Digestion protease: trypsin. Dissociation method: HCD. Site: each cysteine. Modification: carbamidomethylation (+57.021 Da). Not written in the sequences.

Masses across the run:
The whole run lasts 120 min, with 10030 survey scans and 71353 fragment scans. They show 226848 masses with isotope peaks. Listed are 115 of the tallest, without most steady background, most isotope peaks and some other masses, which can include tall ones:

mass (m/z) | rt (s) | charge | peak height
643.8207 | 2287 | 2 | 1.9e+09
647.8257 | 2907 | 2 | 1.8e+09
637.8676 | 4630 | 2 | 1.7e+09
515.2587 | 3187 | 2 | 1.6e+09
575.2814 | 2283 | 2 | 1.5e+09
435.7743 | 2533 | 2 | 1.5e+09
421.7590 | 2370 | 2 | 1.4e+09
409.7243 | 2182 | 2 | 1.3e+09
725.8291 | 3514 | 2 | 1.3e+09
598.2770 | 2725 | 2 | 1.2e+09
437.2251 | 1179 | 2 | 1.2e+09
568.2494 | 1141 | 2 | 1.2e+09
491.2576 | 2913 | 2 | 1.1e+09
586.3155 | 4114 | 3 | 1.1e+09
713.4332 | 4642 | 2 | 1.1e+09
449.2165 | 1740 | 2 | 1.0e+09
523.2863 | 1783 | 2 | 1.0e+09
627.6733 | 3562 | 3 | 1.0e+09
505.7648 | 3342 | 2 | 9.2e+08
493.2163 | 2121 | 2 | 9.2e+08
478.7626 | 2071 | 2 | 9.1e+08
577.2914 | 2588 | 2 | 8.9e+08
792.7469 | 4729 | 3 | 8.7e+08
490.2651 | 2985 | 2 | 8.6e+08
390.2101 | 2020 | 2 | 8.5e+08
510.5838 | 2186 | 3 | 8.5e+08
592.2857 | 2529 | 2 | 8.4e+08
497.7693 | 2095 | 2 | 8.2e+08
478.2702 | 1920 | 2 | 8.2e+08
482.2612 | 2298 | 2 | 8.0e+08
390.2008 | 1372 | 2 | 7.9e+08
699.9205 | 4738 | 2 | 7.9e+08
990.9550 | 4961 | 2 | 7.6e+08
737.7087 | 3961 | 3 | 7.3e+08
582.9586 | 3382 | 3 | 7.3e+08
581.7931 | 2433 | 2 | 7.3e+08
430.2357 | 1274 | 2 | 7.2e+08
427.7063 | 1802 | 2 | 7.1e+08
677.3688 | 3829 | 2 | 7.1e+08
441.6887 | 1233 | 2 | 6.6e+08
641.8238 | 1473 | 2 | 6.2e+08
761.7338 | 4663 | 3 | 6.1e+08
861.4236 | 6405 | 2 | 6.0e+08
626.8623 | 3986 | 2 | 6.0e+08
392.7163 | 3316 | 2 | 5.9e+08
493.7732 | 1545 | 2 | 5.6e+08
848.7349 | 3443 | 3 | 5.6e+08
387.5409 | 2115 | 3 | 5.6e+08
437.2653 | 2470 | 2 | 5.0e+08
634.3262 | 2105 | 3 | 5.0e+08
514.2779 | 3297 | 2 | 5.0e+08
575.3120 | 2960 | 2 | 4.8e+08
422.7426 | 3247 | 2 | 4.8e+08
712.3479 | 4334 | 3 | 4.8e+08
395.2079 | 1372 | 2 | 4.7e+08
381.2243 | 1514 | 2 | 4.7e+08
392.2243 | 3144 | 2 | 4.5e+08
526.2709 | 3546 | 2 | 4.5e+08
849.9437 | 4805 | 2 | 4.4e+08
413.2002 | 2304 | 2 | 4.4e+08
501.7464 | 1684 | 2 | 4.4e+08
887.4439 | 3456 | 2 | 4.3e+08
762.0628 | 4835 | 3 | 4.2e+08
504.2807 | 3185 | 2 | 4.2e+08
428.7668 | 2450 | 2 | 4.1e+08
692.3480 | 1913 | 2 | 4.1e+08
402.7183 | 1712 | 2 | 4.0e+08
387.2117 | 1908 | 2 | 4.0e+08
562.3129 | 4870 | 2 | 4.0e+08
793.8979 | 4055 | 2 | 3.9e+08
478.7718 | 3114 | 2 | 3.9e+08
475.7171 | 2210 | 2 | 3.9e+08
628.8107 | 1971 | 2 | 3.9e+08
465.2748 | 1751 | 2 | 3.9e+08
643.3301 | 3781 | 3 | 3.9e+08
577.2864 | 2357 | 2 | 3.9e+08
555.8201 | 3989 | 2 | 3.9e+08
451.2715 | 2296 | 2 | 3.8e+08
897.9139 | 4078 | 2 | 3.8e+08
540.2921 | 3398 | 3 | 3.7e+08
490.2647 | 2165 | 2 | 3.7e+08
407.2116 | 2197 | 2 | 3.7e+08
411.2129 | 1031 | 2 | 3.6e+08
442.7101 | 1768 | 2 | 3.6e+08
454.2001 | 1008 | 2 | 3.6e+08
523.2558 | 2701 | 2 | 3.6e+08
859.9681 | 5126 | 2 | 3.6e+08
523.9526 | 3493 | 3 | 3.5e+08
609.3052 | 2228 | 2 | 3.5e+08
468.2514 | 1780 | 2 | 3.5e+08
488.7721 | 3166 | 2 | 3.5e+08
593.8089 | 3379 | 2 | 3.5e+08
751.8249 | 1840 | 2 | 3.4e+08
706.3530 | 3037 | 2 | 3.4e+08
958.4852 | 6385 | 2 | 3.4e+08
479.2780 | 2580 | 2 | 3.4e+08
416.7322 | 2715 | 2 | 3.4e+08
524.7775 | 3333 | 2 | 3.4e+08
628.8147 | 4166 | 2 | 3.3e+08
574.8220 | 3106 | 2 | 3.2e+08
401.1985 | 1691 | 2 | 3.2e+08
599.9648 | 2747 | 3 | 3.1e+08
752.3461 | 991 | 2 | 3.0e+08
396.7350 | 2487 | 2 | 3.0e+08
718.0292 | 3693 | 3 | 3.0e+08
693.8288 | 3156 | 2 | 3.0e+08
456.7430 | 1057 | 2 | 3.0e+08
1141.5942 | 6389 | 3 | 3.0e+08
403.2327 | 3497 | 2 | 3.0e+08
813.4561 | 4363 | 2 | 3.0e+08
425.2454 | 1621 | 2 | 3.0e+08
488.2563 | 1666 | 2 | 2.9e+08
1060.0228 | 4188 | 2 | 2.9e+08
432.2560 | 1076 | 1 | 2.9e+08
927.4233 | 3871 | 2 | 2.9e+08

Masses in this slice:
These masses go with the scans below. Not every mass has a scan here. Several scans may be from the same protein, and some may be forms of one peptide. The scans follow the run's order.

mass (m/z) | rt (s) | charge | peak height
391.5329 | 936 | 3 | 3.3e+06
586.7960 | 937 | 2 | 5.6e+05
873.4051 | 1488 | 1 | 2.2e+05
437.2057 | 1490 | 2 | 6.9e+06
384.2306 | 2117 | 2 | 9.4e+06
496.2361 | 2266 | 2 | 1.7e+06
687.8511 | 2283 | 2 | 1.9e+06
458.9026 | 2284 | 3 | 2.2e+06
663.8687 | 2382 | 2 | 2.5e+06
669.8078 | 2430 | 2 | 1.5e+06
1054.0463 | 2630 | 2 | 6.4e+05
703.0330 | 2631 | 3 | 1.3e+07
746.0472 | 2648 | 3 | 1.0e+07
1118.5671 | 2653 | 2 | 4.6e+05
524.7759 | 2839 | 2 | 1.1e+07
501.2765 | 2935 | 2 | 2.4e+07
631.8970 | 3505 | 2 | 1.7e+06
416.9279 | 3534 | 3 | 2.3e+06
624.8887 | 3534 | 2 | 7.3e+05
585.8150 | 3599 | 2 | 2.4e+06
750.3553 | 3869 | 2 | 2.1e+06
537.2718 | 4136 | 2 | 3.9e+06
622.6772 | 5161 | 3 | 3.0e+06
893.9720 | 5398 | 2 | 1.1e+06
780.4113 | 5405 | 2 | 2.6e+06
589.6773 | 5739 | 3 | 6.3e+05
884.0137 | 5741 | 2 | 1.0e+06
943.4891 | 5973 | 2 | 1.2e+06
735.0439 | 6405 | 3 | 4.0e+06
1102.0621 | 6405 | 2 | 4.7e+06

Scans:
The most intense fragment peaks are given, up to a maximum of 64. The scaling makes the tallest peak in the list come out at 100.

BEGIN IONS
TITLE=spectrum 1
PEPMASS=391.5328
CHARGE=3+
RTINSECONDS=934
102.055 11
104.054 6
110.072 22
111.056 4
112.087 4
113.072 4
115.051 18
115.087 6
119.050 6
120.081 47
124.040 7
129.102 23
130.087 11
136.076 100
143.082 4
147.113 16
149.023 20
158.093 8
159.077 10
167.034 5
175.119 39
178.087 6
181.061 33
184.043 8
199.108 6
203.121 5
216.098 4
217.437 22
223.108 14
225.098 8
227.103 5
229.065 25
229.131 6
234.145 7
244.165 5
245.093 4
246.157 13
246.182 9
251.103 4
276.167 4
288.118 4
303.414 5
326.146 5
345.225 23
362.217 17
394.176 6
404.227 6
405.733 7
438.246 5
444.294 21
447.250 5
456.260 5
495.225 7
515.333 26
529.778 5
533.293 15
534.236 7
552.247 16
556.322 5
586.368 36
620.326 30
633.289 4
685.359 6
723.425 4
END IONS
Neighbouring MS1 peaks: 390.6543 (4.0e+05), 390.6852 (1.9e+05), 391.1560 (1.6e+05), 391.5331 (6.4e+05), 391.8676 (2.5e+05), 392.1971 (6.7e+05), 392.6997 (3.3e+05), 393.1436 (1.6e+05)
Peak annotations:
mz,ion
104.054,immonium M
110.072,immonium H
112.087,immonium R-NH3
115.051,b2
158.093,y1-NH3
175.119,y1
229.131,y2-NH3
246.157,y2
326.146,int(TSH)
345.225,y3
362.217,y7^2
405.733,y8^2
444.294,y4
447.250,y9-H2O^2
456.260,y9^2
515.333,y5
529.778,y10^2
586.368,y6
723.425,y7
Match: GGM(+15.99)TSHAAVVAR
ID confidence: confident

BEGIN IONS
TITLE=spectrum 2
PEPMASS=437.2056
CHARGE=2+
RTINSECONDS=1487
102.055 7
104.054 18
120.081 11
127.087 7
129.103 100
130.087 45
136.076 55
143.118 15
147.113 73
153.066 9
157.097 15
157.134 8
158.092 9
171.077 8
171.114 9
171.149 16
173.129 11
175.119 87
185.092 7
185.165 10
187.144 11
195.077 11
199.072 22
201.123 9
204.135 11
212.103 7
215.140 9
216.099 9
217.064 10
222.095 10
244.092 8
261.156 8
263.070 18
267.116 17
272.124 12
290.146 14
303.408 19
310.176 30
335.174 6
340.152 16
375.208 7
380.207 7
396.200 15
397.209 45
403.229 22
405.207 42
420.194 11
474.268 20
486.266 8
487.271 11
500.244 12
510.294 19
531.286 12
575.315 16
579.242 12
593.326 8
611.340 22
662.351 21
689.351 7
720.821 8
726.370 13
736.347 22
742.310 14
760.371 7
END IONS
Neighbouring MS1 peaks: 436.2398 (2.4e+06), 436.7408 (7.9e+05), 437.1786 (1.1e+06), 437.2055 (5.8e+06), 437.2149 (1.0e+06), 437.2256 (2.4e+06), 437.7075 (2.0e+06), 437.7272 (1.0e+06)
Peak annotations:
mz,ion
104.054,immonium M
129.103,y1-H2O
130.087,y1-NH3
136.076,immonium Y
147.113,y1
199.072,b2-CH4SO
263.070,b2
310.176,y2
397.209,y3
405.207,prec-CH4SO^2
510.294,y4
593.326,y5-H2O
611.340,y5
726.370,y6
Match: M(+15.99)DTLSYK
ID confidence: confident

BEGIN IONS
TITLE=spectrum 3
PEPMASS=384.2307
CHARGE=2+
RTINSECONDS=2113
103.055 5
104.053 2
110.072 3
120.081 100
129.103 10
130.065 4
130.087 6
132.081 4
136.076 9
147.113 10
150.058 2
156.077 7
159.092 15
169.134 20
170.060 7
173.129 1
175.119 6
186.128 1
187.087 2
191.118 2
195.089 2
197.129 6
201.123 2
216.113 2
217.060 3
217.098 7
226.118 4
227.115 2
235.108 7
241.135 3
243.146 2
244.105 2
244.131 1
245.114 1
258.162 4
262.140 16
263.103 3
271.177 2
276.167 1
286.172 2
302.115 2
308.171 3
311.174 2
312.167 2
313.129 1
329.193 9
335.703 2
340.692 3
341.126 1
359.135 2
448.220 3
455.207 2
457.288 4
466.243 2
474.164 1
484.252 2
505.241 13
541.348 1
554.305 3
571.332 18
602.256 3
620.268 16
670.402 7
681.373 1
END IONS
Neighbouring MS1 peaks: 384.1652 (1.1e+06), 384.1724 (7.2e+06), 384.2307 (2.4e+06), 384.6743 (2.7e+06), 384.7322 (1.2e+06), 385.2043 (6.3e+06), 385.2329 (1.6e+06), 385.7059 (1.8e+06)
Peak annotations:
mz,ion
169.134,a2
175.119,y1
197.129,b2
286.172,y5^2
311.174,b3
312.167,y3-NH3
329.193,y3
335.703,y6^2
457.288,y4
554.305,y5-NH3
571.332,y5
670.402,y6
Match: PVNKPGR
ID confidence: probable

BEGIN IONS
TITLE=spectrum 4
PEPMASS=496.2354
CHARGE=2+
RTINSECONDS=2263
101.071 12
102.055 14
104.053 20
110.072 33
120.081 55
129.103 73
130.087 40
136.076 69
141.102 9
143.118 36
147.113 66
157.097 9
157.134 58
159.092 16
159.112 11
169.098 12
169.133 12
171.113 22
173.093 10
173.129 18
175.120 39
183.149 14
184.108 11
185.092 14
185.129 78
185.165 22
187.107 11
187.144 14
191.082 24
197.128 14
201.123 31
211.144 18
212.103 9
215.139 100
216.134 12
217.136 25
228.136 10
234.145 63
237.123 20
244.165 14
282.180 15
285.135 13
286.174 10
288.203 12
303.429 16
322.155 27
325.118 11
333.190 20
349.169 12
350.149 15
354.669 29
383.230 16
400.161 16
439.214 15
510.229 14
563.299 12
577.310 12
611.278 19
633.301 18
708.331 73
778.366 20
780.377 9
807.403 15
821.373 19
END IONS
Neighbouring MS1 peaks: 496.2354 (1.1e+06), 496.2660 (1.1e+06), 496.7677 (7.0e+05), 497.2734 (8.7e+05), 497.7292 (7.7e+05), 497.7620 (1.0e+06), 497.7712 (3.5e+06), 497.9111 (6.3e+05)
Peak annotations:
mz,ion
110.072,immonium H
120.081,immonium F
129.103,y1-H2O
130.087,y1-NH3
147.113,y1
184.108,a2
212.103,b2
216.134,y2-H2O
234.145,y2
322.155,b5^2
349.169,y3
400.161,int(HFN(+0.98))
439.214,y7^2
633.301,y5
780.377,y6
Match: NPFHFN(+0.98)SK
ID confidence: confident

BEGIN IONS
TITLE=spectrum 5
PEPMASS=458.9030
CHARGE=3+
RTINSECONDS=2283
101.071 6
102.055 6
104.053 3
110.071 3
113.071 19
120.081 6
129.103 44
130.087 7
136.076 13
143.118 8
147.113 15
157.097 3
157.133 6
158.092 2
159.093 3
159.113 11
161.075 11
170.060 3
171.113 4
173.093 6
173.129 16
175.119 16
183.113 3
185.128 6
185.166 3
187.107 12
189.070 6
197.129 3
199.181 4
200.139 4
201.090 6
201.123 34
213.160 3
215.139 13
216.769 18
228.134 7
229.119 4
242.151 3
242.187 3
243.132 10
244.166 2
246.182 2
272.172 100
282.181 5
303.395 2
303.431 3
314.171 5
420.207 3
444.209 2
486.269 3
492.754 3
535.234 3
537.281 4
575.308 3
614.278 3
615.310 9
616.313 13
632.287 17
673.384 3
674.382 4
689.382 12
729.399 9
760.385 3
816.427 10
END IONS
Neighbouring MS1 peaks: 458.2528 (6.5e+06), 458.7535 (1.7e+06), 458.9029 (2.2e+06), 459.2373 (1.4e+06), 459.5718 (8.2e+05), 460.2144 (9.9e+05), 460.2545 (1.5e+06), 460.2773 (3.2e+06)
Peak annotations:
mz,ion
102.055,immonium E
104.053,immonium M
129.103,y1-H2O
130.087,y1-NH3
147.113,y1
161.075,a2
173.093,y3-H2O^2
189.070,b2
420.207,y4
492.754,y9-H2O^2
535.234,y5
537.281,y10^2
614.278,y6-H2O
615.310,b6
632.287,y6
760.385,y7
Match: GMLAEIKPN(+0.98)GTDK
ID confidence: confident

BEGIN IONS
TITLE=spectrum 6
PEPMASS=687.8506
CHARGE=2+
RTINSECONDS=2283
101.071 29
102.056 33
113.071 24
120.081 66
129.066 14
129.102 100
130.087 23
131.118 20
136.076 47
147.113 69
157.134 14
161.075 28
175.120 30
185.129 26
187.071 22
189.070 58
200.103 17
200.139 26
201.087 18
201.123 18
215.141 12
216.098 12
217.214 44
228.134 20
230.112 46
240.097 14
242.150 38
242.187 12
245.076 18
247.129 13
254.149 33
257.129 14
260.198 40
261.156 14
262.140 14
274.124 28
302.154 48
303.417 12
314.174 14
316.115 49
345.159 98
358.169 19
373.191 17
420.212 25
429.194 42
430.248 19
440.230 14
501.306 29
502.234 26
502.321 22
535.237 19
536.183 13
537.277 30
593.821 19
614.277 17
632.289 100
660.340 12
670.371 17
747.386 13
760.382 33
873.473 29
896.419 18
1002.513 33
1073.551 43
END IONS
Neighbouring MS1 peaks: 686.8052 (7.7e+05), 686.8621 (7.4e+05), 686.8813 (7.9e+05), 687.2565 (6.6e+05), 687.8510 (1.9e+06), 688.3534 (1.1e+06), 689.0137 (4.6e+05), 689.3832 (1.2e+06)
Same neutral mass as scan 5, in a different charge state and at about the same time. Shared peaks include scan 5's b2, y1, y4, y5, y6, y7 and y10^2.
Peak annotations:
mz,ion
102.056,immonium E
129.102,y1-H2O
130.087,y1-NH3
147.113,y1
161.075,a2
189.070,b2
262.140,y2
302.154,b3
314.174,int(LAE)
373.191,b4
420.212,y4
502.234,b5
535.237,y5
537.277,y10^2
593.821,y11^2
614.277,y6-H2O
632.289,y6
760.382,y7
873.473,y8
1002.513,y9
1073.551,y10
Match: GMLAEIKPN(+0.98)GTDK
ID confidence: confident

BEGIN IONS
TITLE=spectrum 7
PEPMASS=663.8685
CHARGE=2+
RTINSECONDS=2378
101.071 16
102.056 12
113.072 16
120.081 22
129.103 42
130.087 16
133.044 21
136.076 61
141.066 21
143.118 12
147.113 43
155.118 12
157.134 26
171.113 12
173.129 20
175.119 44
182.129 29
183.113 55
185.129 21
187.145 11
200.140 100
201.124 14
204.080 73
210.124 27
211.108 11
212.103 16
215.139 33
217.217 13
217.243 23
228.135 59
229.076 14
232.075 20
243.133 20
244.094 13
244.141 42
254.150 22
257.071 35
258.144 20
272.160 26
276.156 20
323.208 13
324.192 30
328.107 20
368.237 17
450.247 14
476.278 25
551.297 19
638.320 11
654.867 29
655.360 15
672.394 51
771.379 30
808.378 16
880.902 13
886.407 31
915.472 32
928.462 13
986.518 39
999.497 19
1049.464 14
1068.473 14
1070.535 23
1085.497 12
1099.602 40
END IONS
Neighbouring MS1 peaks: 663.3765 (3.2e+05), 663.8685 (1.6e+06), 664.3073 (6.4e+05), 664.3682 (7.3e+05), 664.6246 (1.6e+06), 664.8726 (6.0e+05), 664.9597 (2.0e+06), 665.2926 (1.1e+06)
Peak annotations:
mz,ion
101.071,a1
102.056,immonium E
129.103,y1-H2O
130.087,y1-NH3
147.113,y1
200.140,a2
210.124,b2-H2O
211.108,b2-NH3
228.135,b2
258.144,y2-H2O
276.156,y2
323.208,b3-H2O
324.192,b3-NH3
476.278,y4
638.320,b6-NH3
654.867,prec-H2O^2
655.360,prec-NH3^2
672.394,y6
915.472,y8
986.518,y9
1099.602,y10
Match: QVLANEPVTVEK
ID confidence: confident

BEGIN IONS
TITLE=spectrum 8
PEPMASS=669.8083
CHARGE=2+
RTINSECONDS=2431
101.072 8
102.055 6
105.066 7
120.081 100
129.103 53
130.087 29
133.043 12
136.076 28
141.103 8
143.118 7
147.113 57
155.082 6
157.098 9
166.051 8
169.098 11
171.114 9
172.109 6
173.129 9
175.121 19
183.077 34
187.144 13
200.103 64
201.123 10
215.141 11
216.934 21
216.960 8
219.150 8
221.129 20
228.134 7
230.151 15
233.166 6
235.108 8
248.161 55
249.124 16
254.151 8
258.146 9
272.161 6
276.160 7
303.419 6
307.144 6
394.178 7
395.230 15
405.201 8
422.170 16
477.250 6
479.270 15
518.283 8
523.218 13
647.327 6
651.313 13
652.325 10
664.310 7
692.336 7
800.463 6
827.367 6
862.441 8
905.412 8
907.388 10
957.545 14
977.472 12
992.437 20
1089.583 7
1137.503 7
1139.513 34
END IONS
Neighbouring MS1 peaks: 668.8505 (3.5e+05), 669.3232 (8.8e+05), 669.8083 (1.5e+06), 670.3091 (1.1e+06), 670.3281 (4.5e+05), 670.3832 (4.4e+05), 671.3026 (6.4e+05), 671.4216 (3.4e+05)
Peak annotations:
mz,ion
101.072,immonium Q
102.055,immonium E
120.081,immonium F
129.103,y1-H2O
130.087,y1-NH3
147.113,y1
172.109,a2
183.077,b2-NH3
200.103,b2
258.146,y2-H2O
276.160,y2
405.201,y3
518.283,y4
647.327,y5
905.412,y7
992.437,y8
1139.513,y9
Match: AQFSEEELEEK
ID confidence: confident

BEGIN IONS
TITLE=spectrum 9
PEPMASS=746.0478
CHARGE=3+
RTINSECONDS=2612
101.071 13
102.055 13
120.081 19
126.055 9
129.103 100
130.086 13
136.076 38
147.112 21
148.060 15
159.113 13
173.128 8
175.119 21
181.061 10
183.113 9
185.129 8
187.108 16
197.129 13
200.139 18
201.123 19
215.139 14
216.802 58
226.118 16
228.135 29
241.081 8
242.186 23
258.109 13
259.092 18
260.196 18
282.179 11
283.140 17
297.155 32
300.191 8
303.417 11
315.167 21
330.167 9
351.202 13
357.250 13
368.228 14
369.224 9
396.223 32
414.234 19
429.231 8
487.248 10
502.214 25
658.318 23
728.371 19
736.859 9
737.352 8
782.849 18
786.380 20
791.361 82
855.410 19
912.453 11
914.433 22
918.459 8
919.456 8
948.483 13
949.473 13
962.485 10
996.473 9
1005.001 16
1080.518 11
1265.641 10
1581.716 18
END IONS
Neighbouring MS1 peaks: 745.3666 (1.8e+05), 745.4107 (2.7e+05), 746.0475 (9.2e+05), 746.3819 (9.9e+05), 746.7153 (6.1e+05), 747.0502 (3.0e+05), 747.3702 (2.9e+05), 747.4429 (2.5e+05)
Peak annotations:
mz,ion
101.071,immonium Q
102.055,immonium E
148.060,y1
200.139,a3
228.135,b3
259.092,y2-H2O
282.179,int(LSV-H2O)
297.155,b4-H2O
300.191,int(LSV)
315.167,b4
368.228,b8-NH3^2
396.223,b5-H2O
414.234,b5
502.214,y4
658.318,y5
782.849,y13-NH3^2
786.380,y6
791.361,y13^2
855.410,y14^2
914.433,y7
1005.001,y17^2
1581.716,y13
Match: GGLSVIKPPTDEQQQRPQEE
ID confidence: confident

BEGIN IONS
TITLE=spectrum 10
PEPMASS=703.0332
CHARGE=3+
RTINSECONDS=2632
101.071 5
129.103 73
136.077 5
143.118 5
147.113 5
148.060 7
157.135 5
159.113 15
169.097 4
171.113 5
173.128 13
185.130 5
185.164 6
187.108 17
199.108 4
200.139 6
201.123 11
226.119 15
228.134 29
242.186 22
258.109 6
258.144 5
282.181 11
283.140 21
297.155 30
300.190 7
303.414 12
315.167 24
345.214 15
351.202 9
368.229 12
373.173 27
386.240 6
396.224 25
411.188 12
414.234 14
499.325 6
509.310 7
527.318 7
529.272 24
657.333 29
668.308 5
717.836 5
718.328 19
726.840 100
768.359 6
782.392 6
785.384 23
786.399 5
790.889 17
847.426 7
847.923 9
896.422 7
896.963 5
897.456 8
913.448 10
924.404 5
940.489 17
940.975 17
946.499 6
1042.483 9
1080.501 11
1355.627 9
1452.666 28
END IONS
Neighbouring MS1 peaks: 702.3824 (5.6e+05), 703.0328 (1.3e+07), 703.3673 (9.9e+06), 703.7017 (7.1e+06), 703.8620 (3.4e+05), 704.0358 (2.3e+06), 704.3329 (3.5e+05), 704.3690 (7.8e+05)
Compared with scan 9, the neutral mass is about 129.04 Da lighter. The peaks in common include that scan's b3, b4, b5 and y1. Moved by the same mass: that scan's y4 to 373.173 (y3 here), y5 to 529.272 (y4 here), y6 to 657.333 (y5 here), y7 to 785.384 (y6 here), y13 to 1452.666 (y12 here).
Peak annotations:
mz,ion
101.071,immonium Q
143.118,int(GL-CO)
148.060,y1
159.113,int(SV-CO)
169.097,int(SV-H2O)
171.113,int(GL)
173.128,int(LS-CO)
187.108,int(SV)
199.108,int(PT)
200.139,a3
201.123,int(LS)
226.119,int(PQ)
228.134,b3
242.186,int(IK)
258.109,y2-H2O
258.144,int(GLS)
282.181,int(LSV-H2O)
297.155,b4-H2O
300.190,int(LSV)
315.167,b4
368.229,b8-NH3^2
373.173,y3
386.240,a5
396.224,b5-H2O
411.188,int(PPTD)
414.234,b5
499.325,a6
509.310,b6-H2O
527.318,b6
529.272,y4
657.333,y5
717.836,y12-H2O^2
718.328,y12-NH3^2
726.840,y12^2
768.359,y6-NH3
785.384,y6
790.889,y13^2
847.426,y14^2
847.923,y14^2+i
896.422,y7-NH3
896.963,y15^2
913.448,y7
940.489,y16^2
1042.483,y8
1355.627,y11
1452.666,y12
Match: GGLSVIKPPTDEQQQRPQE
ID confidence: confident

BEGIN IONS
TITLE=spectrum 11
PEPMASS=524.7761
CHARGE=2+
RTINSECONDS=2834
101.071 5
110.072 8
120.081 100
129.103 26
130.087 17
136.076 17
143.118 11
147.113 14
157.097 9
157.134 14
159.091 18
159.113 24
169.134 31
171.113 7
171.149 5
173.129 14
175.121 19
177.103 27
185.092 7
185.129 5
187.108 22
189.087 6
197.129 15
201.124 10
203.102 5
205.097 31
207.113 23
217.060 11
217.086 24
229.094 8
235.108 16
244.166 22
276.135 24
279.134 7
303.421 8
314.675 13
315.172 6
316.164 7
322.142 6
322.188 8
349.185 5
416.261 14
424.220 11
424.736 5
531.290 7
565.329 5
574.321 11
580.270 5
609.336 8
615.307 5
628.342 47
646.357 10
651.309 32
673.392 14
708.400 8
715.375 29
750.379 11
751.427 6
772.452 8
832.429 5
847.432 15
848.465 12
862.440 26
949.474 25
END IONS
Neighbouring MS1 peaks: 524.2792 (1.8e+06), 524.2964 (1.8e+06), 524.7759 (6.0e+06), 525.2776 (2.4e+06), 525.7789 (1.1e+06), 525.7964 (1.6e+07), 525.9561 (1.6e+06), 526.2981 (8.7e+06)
Peak annotations:
mz,ion
101.071,immonium Q
120.081,immonium F
159.113,a2
175.121,y1
187.108,b2
314.675,y5^2
316.164,b3-H2O
322.142,int(SFS)
349.185,y6-H2O^2
416.261,y3
531.290,y4
628.342,y5
715.375,y6
862.440,y7
949.474,y8
Match: VSFSPDQIR
ID confidence: confident

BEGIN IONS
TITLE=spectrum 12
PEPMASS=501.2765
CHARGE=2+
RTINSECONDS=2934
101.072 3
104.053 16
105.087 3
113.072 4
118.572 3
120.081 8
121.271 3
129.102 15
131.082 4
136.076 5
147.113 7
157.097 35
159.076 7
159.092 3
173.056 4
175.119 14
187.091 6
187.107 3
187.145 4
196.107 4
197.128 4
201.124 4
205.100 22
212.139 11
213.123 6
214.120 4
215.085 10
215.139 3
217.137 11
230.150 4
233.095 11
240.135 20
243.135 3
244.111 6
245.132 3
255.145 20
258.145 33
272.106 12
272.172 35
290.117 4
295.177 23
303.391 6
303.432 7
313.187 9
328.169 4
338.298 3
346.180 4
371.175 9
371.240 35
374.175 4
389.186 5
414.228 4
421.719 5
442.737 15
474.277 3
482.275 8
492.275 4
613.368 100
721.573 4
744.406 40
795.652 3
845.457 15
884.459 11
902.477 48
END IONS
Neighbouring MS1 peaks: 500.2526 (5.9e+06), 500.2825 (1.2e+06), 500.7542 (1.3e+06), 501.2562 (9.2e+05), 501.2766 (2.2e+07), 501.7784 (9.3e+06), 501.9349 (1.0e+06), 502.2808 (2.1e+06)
Peak annotations:
mz,ion
104.053,immonium M
129.102,a2
131.082,int(GT-CO)
157.097,b2
159.076,int(GT)
175.119,y1
197.128,int(VP)
205.100,int(TM-CO)
215.085,int(TM-H2O)
215.139,int(IE-CO)
217.137,int(MI-CO)
230.150,a3
233.095,int(TM)
240.135,b3-H2O
243.135,int(IE)
245.132,int(MI)
255.145,y2-NH3
258.145,b3
272.106,int(GTM-H2O)
272.172,y2
290.117,int(GTM)
328.169,int(TMI-H2O)
346.180,int(TMI)
371.175,b4-H2O
371.240,y3
374.175,int(MIE)
389.186,b4
414.228,y7-H2O^2
442.737,y8-H2O^2
482.275,y4-H2O
492.275,prec-H2O^2
613.368,y5
744.406,y6
845.457,y7
884.459,y8-H2O
902.477,y8
Match: VGTMIEVPR
ID confidence: confident

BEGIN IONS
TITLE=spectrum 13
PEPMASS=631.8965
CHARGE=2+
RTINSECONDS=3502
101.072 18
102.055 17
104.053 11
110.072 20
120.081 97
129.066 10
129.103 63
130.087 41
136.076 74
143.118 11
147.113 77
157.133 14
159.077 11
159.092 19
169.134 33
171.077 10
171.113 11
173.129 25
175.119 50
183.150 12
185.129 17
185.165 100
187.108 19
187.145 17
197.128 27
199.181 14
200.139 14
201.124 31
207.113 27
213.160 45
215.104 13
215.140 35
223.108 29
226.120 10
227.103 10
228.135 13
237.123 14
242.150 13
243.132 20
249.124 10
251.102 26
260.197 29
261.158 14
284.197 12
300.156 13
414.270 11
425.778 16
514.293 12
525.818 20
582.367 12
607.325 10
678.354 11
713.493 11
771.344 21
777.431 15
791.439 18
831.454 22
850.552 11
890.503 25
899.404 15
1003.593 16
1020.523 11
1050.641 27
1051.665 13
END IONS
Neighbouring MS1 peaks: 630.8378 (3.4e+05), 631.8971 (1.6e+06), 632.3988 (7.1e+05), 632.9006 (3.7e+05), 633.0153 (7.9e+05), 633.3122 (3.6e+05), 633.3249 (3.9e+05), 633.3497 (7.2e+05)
Peak annotations: none made
Match: unassigned

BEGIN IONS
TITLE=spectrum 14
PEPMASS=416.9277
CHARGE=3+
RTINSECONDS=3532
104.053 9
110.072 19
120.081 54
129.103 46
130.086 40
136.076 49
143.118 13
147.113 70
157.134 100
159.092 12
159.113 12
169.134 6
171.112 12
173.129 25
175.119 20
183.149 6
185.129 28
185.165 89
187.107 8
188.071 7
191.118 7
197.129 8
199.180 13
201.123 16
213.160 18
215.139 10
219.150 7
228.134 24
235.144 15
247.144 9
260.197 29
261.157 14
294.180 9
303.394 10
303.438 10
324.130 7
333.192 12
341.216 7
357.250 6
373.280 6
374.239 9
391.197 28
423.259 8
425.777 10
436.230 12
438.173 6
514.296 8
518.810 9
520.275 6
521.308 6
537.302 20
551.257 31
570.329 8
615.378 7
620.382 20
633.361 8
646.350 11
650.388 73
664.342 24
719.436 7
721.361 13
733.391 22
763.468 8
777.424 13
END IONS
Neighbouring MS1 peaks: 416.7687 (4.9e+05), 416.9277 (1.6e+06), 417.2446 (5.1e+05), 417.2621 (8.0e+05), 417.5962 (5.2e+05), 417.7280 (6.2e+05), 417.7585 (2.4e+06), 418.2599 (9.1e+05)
Peak annotations:
mz,ion
110.072,immonium H
129.103,y1-H2O
130.086,y1-NH3
147.113,y1
185.165,a2
213.160,b2
260.197,y2
324.130,int(ADH)
341.216,int(NLL)
357.250,y6^2
373.280,y3
425.777,y7^2
438.173,int(ADHN)
518.810,y9^2
Match: VIADHNLLLIK
ID confidence: confident

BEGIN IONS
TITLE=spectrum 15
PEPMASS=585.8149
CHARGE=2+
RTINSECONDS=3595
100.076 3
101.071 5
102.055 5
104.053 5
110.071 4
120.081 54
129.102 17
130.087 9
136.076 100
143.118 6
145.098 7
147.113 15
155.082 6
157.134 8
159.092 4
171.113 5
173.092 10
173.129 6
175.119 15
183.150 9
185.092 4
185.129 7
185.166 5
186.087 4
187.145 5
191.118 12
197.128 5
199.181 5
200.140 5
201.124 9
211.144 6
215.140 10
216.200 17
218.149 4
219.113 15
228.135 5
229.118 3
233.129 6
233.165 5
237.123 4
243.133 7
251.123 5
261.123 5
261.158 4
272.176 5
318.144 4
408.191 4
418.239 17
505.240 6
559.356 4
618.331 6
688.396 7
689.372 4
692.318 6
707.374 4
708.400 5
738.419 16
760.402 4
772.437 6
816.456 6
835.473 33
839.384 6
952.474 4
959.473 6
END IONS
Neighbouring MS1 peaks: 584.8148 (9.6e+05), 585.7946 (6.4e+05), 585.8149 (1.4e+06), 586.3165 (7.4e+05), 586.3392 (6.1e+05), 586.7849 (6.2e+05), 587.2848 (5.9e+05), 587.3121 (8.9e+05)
Peak annotations:
mz,ion
120.081,immonium F
129.102,y1-H2O
130.087,y1-NH3
136.076,immonium Y
145.098,a2
147.113,y1
155.082,b2-H2O
157.134,int(IA-CO)
173.092,b2
185.129,int(IA)
200.140,y2-H2O
201.124,y2-NH3
218.149,y2
233.129,int(YP-CO)
233.165,int(FI-CO)
261.123,int(YP)
261.158,int(FI)
318.144,b3-H2O
408.191,int(PYF)
418.239,y7^2
618.331,int(PPYFI)
738.419,y6
835.473,y7
Match: ATYPPYFIAK
ID confidence: confident

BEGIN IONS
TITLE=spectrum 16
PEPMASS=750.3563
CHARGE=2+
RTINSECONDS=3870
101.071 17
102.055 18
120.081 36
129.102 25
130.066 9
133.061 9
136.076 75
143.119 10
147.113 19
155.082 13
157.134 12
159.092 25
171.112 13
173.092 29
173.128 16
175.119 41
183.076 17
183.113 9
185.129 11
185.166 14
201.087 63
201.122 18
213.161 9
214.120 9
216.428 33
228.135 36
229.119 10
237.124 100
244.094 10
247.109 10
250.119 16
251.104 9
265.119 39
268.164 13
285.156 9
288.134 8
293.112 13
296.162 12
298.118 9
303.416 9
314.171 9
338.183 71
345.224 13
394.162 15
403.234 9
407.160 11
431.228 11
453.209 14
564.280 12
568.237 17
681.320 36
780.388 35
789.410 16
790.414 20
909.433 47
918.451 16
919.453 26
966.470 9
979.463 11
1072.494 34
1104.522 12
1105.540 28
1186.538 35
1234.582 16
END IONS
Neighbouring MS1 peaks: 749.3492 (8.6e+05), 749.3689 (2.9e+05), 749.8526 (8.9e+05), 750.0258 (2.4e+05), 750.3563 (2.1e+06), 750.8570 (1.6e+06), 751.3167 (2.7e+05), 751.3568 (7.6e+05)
Peak annotations:
mz,ion
102.055,a1
136.076,immonium Y
157.134,int(AI-CO)
173.092,a2
175.119,y1
183.076,b2-H2O
185.129,int(AI)
185.166,int(VL-CO)
201.087,b2
201.122,int(EV-CO)
213.161,int(VL)
228.135,int(IN)
229.119,int(EV)
265.119,int(YE-CO)
293.112,int(YE)
296.162,b3-H2O
314.171,b3
338.183,y2
453.209,y3
568.237,y4
681.320,y5
780.388,y6
909.433,y7
1072.494,y8
1186.538,y9
Match: EAINYEVLDDYR
ID confidence: confident

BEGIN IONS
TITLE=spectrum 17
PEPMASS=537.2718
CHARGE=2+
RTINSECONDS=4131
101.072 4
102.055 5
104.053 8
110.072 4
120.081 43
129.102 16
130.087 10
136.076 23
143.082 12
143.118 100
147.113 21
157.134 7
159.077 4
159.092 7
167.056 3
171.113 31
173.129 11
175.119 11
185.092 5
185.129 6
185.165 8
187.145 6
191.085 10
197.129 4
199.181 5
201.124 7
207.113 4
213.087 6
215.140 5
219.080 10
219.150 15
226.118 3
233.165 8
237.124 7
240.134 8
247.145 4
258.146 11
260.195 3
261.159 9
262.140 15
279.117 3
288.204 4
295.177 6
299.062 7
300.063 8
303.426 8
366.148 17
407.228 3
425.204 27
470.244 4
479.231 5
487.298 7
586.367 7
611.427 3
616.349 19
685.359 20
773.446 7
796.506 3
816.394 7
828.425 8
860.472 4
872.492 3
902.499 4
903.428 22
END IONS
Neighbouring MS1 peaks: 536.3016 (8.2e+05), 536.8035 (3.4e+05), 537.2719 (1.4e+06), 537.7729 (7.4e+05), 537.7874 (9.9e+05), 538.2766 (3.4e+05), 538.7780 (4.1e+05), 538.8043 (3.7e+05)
Peak annotations:
mz,ion
104.053,immonium M
120.081,immonium F
129.102,y1-H2O
130.087,y1-NH3
136.076,immonium Y
143.118,a2
147.113,y1
171.113,b2
173.129,int(LS-CO)
191.085,int(SM-CO)
201.124,int(LS)
219.080,int(SM)
233.165,int(FI-CO)
240.134,b3-H2O
258.146,b3
261.159,int(FI)
262.140,y2
279.117,int(MF)
366.148,int(SMF)
425.204,y3
479.231,int(LSMF)
685.359,y5
816.394,y6
903.428,y7
Match: GLSMFIYDK
ID confidence: confident

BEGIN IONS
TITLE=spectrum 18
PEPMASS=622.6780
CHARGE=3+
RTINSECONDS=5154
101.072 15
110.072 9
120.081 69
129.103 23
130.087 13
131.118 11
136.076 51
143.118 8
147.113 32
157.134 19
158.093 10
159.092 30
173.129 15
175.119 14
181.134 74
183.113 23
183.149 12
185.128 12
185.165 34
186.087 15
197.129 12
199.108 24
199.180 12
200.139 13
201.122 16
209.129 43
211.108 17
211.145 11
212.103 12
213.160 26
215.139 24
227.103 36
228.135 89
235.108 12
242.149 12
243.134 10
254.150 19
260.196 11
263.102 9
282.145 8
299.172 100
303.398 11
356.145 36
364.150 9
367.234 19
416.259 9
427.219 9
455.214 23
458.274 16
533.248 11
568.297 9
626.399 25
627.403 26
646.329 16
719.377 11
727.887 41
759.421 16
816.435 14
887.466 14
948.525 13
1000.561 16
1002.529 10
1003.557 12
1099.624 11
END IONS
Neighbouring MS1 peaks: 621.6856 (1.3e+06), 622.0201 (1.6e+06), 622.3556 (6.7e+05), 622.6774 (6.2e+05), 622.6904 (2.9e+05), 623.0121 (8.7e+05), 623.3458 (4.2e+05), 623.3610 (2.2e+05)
Peak annotations:
mz,ion
101.072,immonium Q
110.072,immonium H
120.081,immonium F
129.103,y1-H2O
130.087,y1-NH3
147.113,y1
200.139,a2
211.108,b2-NH3
228.135,b2
260.196,y2
282.145,b3-NH3
299.172,b3
356.145,int(PEE)
455.214,int(PEEV)
568.297,int(PEEVI)
719.377,y12-NH3^2
727.887,y12^2
759.421,y6
887.466,y7
1000.561,y8
1099.624,y9
Match: LNALPEEVIQHTFNLK
ID confidence: confident

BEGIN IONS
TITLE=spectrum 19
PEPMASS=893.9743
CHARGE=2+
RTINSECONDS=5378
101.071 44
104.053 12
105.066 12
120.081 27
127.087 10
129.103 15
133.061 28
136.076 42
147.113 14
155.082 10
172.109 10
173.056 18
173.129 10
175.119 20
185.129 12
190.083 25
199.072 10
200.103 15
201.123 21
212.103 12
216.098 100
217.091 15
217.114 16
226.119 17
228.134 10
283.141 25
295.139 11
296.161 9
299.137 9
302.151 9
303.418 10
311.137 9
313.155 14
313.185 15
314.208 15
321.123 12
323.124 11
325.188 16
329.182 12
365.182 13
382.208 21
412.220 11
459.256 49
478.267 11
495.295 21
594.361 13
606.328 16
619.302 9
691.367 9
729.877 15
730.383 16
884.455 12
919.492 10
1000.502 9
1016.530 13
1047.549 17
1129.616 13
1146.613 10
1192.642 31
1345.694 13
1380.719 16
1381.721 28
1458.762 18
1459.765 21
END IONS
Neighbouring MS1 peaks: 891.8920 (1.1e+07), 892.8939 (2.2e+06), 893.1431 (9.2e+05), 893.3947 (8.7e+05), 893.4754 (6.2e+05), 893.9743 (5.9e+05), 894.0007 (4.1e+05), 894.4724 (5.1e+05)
Peak annotations:
mz,ion
101.071,immonium Q
120.081,immonium F
129.103,y1-H2O
147.113,y1
199.072,b2-NH3
201.123,y2-NH3
216.098,b2
302.151,int(FPG)
329.182,b3
412.220,int(PSQV)
459.256,y5
606.328,y6
729.877,y14^2
730.383,y14^2+i
919.492,y9
1047.549,y10
1146.613,y11
1458.762,y14
1459.765,y14+i
Match: SQIPSQVQELAFPGSAK
ID confidence: confident

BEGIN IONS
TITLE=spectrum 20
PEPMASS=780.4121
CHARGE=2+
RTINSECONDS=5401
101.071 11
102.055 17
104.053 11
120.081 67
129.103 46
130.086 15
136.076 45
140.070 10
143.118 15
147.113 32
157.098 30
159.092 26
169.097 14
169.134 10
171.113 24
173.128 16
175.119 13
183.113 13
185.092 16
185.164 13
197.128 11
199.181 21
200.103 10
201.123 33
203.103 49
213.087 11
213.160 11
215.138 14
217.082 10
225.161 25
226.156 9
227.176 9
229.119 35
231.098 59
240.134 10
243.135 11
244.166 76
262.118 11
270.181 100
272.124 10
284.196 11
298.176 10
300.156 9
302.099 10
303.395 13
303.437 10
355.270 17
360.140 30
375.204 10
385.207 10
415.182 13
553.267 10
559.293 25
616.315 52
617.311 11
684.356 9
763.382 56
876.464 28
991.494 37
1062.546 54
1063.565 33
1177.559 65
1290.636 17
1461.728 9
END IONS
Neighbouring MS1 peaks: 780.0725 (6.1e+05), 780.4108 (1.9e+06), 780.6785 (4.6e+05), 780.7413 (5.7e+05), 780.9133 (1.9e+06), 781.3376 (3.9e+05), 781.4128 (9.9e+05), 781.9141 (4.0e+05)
Peak annotations:
mz,ion
104.053,immonium M
120.081,immonium F
129.103,a2
130.086,y1-NH3
143.118,int(GL-CO)
147.113,y1
157.098,b2
171.113,int(GL)
185.092,int(PS)
199.181,int(LL-CO)
201.123,int(LD-CO)
226.156,y2-H2O
227.176,int(LL)
229.119,int(LD)
244.166,y2
270.181,b3
284.196,int(GLL)
300.156,int(LDA)
302.099,int(DAD)
375.204,y3
415.182,int(LDAD)
559.293,y5
616.315,y6
684.356,b7
763.382,y7
876.464,y8
991.494,y9
1177.559,y11
1290.636,y12
Match: VGLLDADIFGPSMPK
ID confidence: confident

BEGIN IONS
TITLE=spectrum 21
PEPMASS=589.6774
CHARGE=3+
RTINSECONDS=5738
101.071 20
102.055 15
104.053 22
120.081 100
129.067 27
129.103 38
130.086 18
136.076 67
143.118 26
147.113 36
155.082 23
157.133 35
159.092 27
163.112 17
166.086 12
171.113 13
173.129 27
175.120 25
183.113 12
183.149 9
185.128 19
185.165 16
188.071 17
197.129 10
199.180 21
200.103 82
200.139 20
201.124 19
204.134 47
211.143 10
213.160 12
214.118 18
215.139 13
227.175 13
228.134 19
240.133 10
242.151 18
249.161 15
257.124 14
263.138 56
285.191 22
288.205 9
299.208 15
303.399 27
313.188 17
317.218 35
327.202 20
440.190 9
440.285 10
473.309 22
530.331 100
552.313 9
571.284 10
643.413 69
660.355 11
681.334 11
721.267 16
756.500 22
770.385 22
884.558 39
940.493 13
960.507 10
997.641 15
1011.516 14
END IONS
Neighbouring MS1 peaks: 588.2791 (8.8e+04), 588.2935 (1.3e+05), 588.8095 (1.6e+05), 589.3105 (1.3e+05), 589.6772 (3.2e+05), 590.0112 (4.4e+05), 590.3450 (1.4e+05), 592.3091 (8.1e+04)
Peak annotations:
mz,ion
101.071,a2
129.067,b2
129.103,y1-H2O
130.086,y1-NH3
147.113,y1
200.103,b3
204.134,y2
214.118,int(GGV)
228.134,int(IGG)
242.151,int(AIG)
285.191,a4
299.208,y3-H2O
313.188,b4
317.218,y3
327.202,int(LGGV)
473.309,y5
530.331,y6
571.284,b8
643.413,y7
681.334,b10-H2O
756.500,y8
770.385,b11
884.558,y10
940.493,b13
997.641,y11
1011.516,b14
Match: GAAIGGGSGAALGAILGGVIGK
ID confidence: confident

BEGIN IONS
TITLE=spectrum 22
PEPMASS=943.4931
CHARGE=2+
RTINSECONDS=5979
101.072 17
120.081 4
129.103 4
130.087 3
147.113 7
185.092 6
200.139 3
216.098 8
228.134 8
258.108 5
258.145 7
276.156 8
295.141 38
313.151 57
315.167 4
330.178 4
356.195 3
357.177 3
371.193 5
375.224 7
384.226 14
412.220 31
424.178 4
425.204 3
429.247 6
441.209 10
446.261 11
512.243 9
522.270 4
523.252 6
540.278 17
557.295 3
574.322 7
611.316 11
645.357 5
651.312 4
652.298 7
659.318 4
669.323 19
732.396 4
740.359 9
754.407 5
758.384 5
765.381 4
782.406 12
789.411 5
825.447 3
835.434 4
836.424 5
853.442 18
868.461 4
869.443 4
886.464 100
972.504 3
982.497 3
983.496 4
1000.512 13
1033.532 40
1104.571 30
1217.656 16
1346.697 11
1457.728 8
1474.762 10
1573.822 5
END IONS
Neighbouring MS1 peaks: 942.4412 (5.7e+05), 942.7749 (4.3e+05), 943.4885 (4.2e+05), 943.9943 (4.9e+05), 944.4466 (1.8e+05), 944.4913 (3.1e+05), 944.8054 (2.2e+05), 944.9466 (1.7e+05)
Peak annotations:
mz,ion
101.072,immonium Q
120.081,immonium F
129.103,y1-H2O
130.087,y1-NH3
147.113,y1
185.092,b2
200.139,int(QV-CO)
216.098,int(SQ)
228.134,int(QV)
258.108,int(QE)
258.145,y2-H2O
276.156,y2
295.141,b3-H2O
313.151,b3
315.167,int(SQV)
356.195,int(QVQ)
357.177,int(VQE)
371.193,int(QEL)
375.224,y3
384.226,a4
412.220,b4
429.247,int(LAFP)
441.209,int(PGSAQ)
446.261,y4
522.270,b5-H2O
523.252,b5-NH3
540.278,b5
557.295,y5-NH3
574.322,y5
645.357,y6
651.312,b6-H2O
652.298,b6-NH3
669.323,b6
732.396,y7
754.407,a7
765.381,b7-NH3
782.406,b7
789.411,y8
825.447,a8
835.434,b8-H2O
836.424,b8-NH3
853.442,b8
868.461,y9-H2O
869.443,y9-NH3
886.464,y9
982.497,b9-H2O
983.496,b9-H2O+i
1000.512,b9
1033.532,y10
1104.571,y11
1217.656,y12
1346.697,y13
1457.728,y14-NH3
1474.762,y14
1573.822,y15
Match: PSQVQELAFPGSAQAVEK
ID confidence: confident

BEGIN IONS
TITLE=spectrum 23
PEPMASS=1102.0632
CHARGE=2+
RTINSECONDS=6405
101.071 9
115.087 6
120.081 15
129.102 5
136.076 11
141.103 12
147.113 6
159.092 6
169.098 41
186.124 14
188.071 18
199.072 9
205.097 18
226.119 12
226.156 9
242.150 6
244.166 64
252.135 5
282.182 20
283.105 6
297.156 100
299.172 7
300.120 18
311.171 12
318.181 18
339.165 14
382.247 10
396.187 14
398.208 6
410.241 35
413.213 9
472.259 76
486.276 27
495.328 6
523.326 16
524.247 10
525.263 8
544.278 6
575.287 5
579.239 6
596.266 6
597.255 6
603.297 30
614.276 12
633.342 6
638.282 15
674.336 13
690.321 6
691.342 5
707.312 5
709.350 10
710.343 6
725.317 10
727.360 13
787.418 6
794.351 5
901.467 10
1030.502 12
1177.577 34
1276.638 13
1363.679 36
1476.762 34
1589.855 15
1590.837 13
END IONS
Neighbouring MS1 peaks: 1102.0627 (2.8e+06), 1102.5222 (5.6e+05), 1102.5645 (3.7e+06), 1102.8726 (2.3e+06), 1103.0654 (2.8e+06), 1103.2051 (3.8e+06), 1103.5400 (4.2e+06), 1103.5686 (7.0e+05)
Peak annotations:
mz,ion
101.071,immonium Q
120.081,immonium F
129.102,y1-H2O
141.103,int(PA-CO)
147.113,y1
169.098,int(PA)
199.072,b2-H2O
226.156,y2-H2O
242.150,int(QI)
244.166,y2
297.156,int(PAQ)
299.172,int(NLA)
300.120,b3-H2O
410.241,int(PAQI)
472.259,y4
523.326,int(PAQII)
596.266,b6-H2O
597.255,b6-NH3
603.297,y5
614.276,b6
674.336,y6
709.350,b7-H2O
710.343,b7-NH3
727.360,b7
787.418,y7
901.467,y8
1030.502,y9
1177.577,y10
1276.638,y11
1363.679,y12
1476.762,y13
1589.855,y14
Match: DTTPAQIISVFENLAMPMPK
ID confidence: confident

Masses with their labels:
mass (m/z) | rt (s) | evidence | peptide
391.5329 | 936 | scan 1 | GGM(+15.99)TSHAAVVAR
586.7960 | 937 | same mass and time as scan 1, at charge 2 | GGM(+15.99)TSHAAVVAR
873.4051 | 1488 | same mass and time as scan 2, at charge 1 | M(+15.99)DTLSYK
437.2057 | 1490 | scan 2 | M(+15.99)DTLSYK
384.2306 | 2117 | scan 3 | PVNKPGR
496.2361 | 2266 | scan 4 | NPFHFN(+0.98)SK
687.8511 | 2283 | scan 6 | GMLAEIKPN(+0.98)GTDK
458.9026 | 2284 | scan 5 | GMLAEIKPN(+0.98)GTDK
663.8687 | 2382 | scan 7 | QVLANEPVTVEK
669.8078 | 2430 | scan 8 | AQFSEEELEEK
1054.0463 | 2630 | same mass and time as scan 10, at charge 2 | GGLSVIKPPTDEQQQRPQE
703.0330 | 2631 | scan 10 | GGLSVIKPPTDEQQQRPQE
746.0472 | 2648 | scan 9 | GGLSVIKPPTDEQQQRPQEE
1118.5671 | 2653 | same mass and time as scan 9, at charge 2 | GGLSVIKPPTDEQQQRPQEE
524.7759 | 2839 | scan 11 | VSFSPDQIR
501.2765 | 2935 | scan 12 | VGTMIEVPR
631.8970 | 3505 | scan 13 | unassigned
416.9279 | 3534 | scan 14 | VIADHNLLLIK
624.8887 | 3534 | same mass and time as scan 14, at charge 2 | VIADHNLLLIK
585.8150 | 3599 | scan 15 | ATYPPYFIAK
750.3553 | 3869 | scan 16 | EAINYEVLDDYR
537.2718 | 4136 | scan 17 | GLSMFIYDK
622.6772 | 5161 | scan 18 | LNALPEEVIQHTFNLK
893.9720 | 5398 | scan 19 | SQIPSQVQELAFPGSAK
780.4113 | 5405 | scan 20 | VGLLDADIFGPSMPK
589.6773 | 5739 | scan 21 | GAAIGGGSGAALGAILGGVIGK
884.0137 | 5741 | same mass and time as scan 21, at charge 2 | GAAIGGGSGAALGAILGGVIGK
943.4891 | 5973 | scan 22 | PSQVQELAFPGSAQAVEK
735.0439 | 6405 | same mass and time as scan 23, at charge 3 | DTTPAQIISVFENLAMPMPK
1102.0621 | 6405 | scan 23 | DTTPAQIISVFENLAMPMPK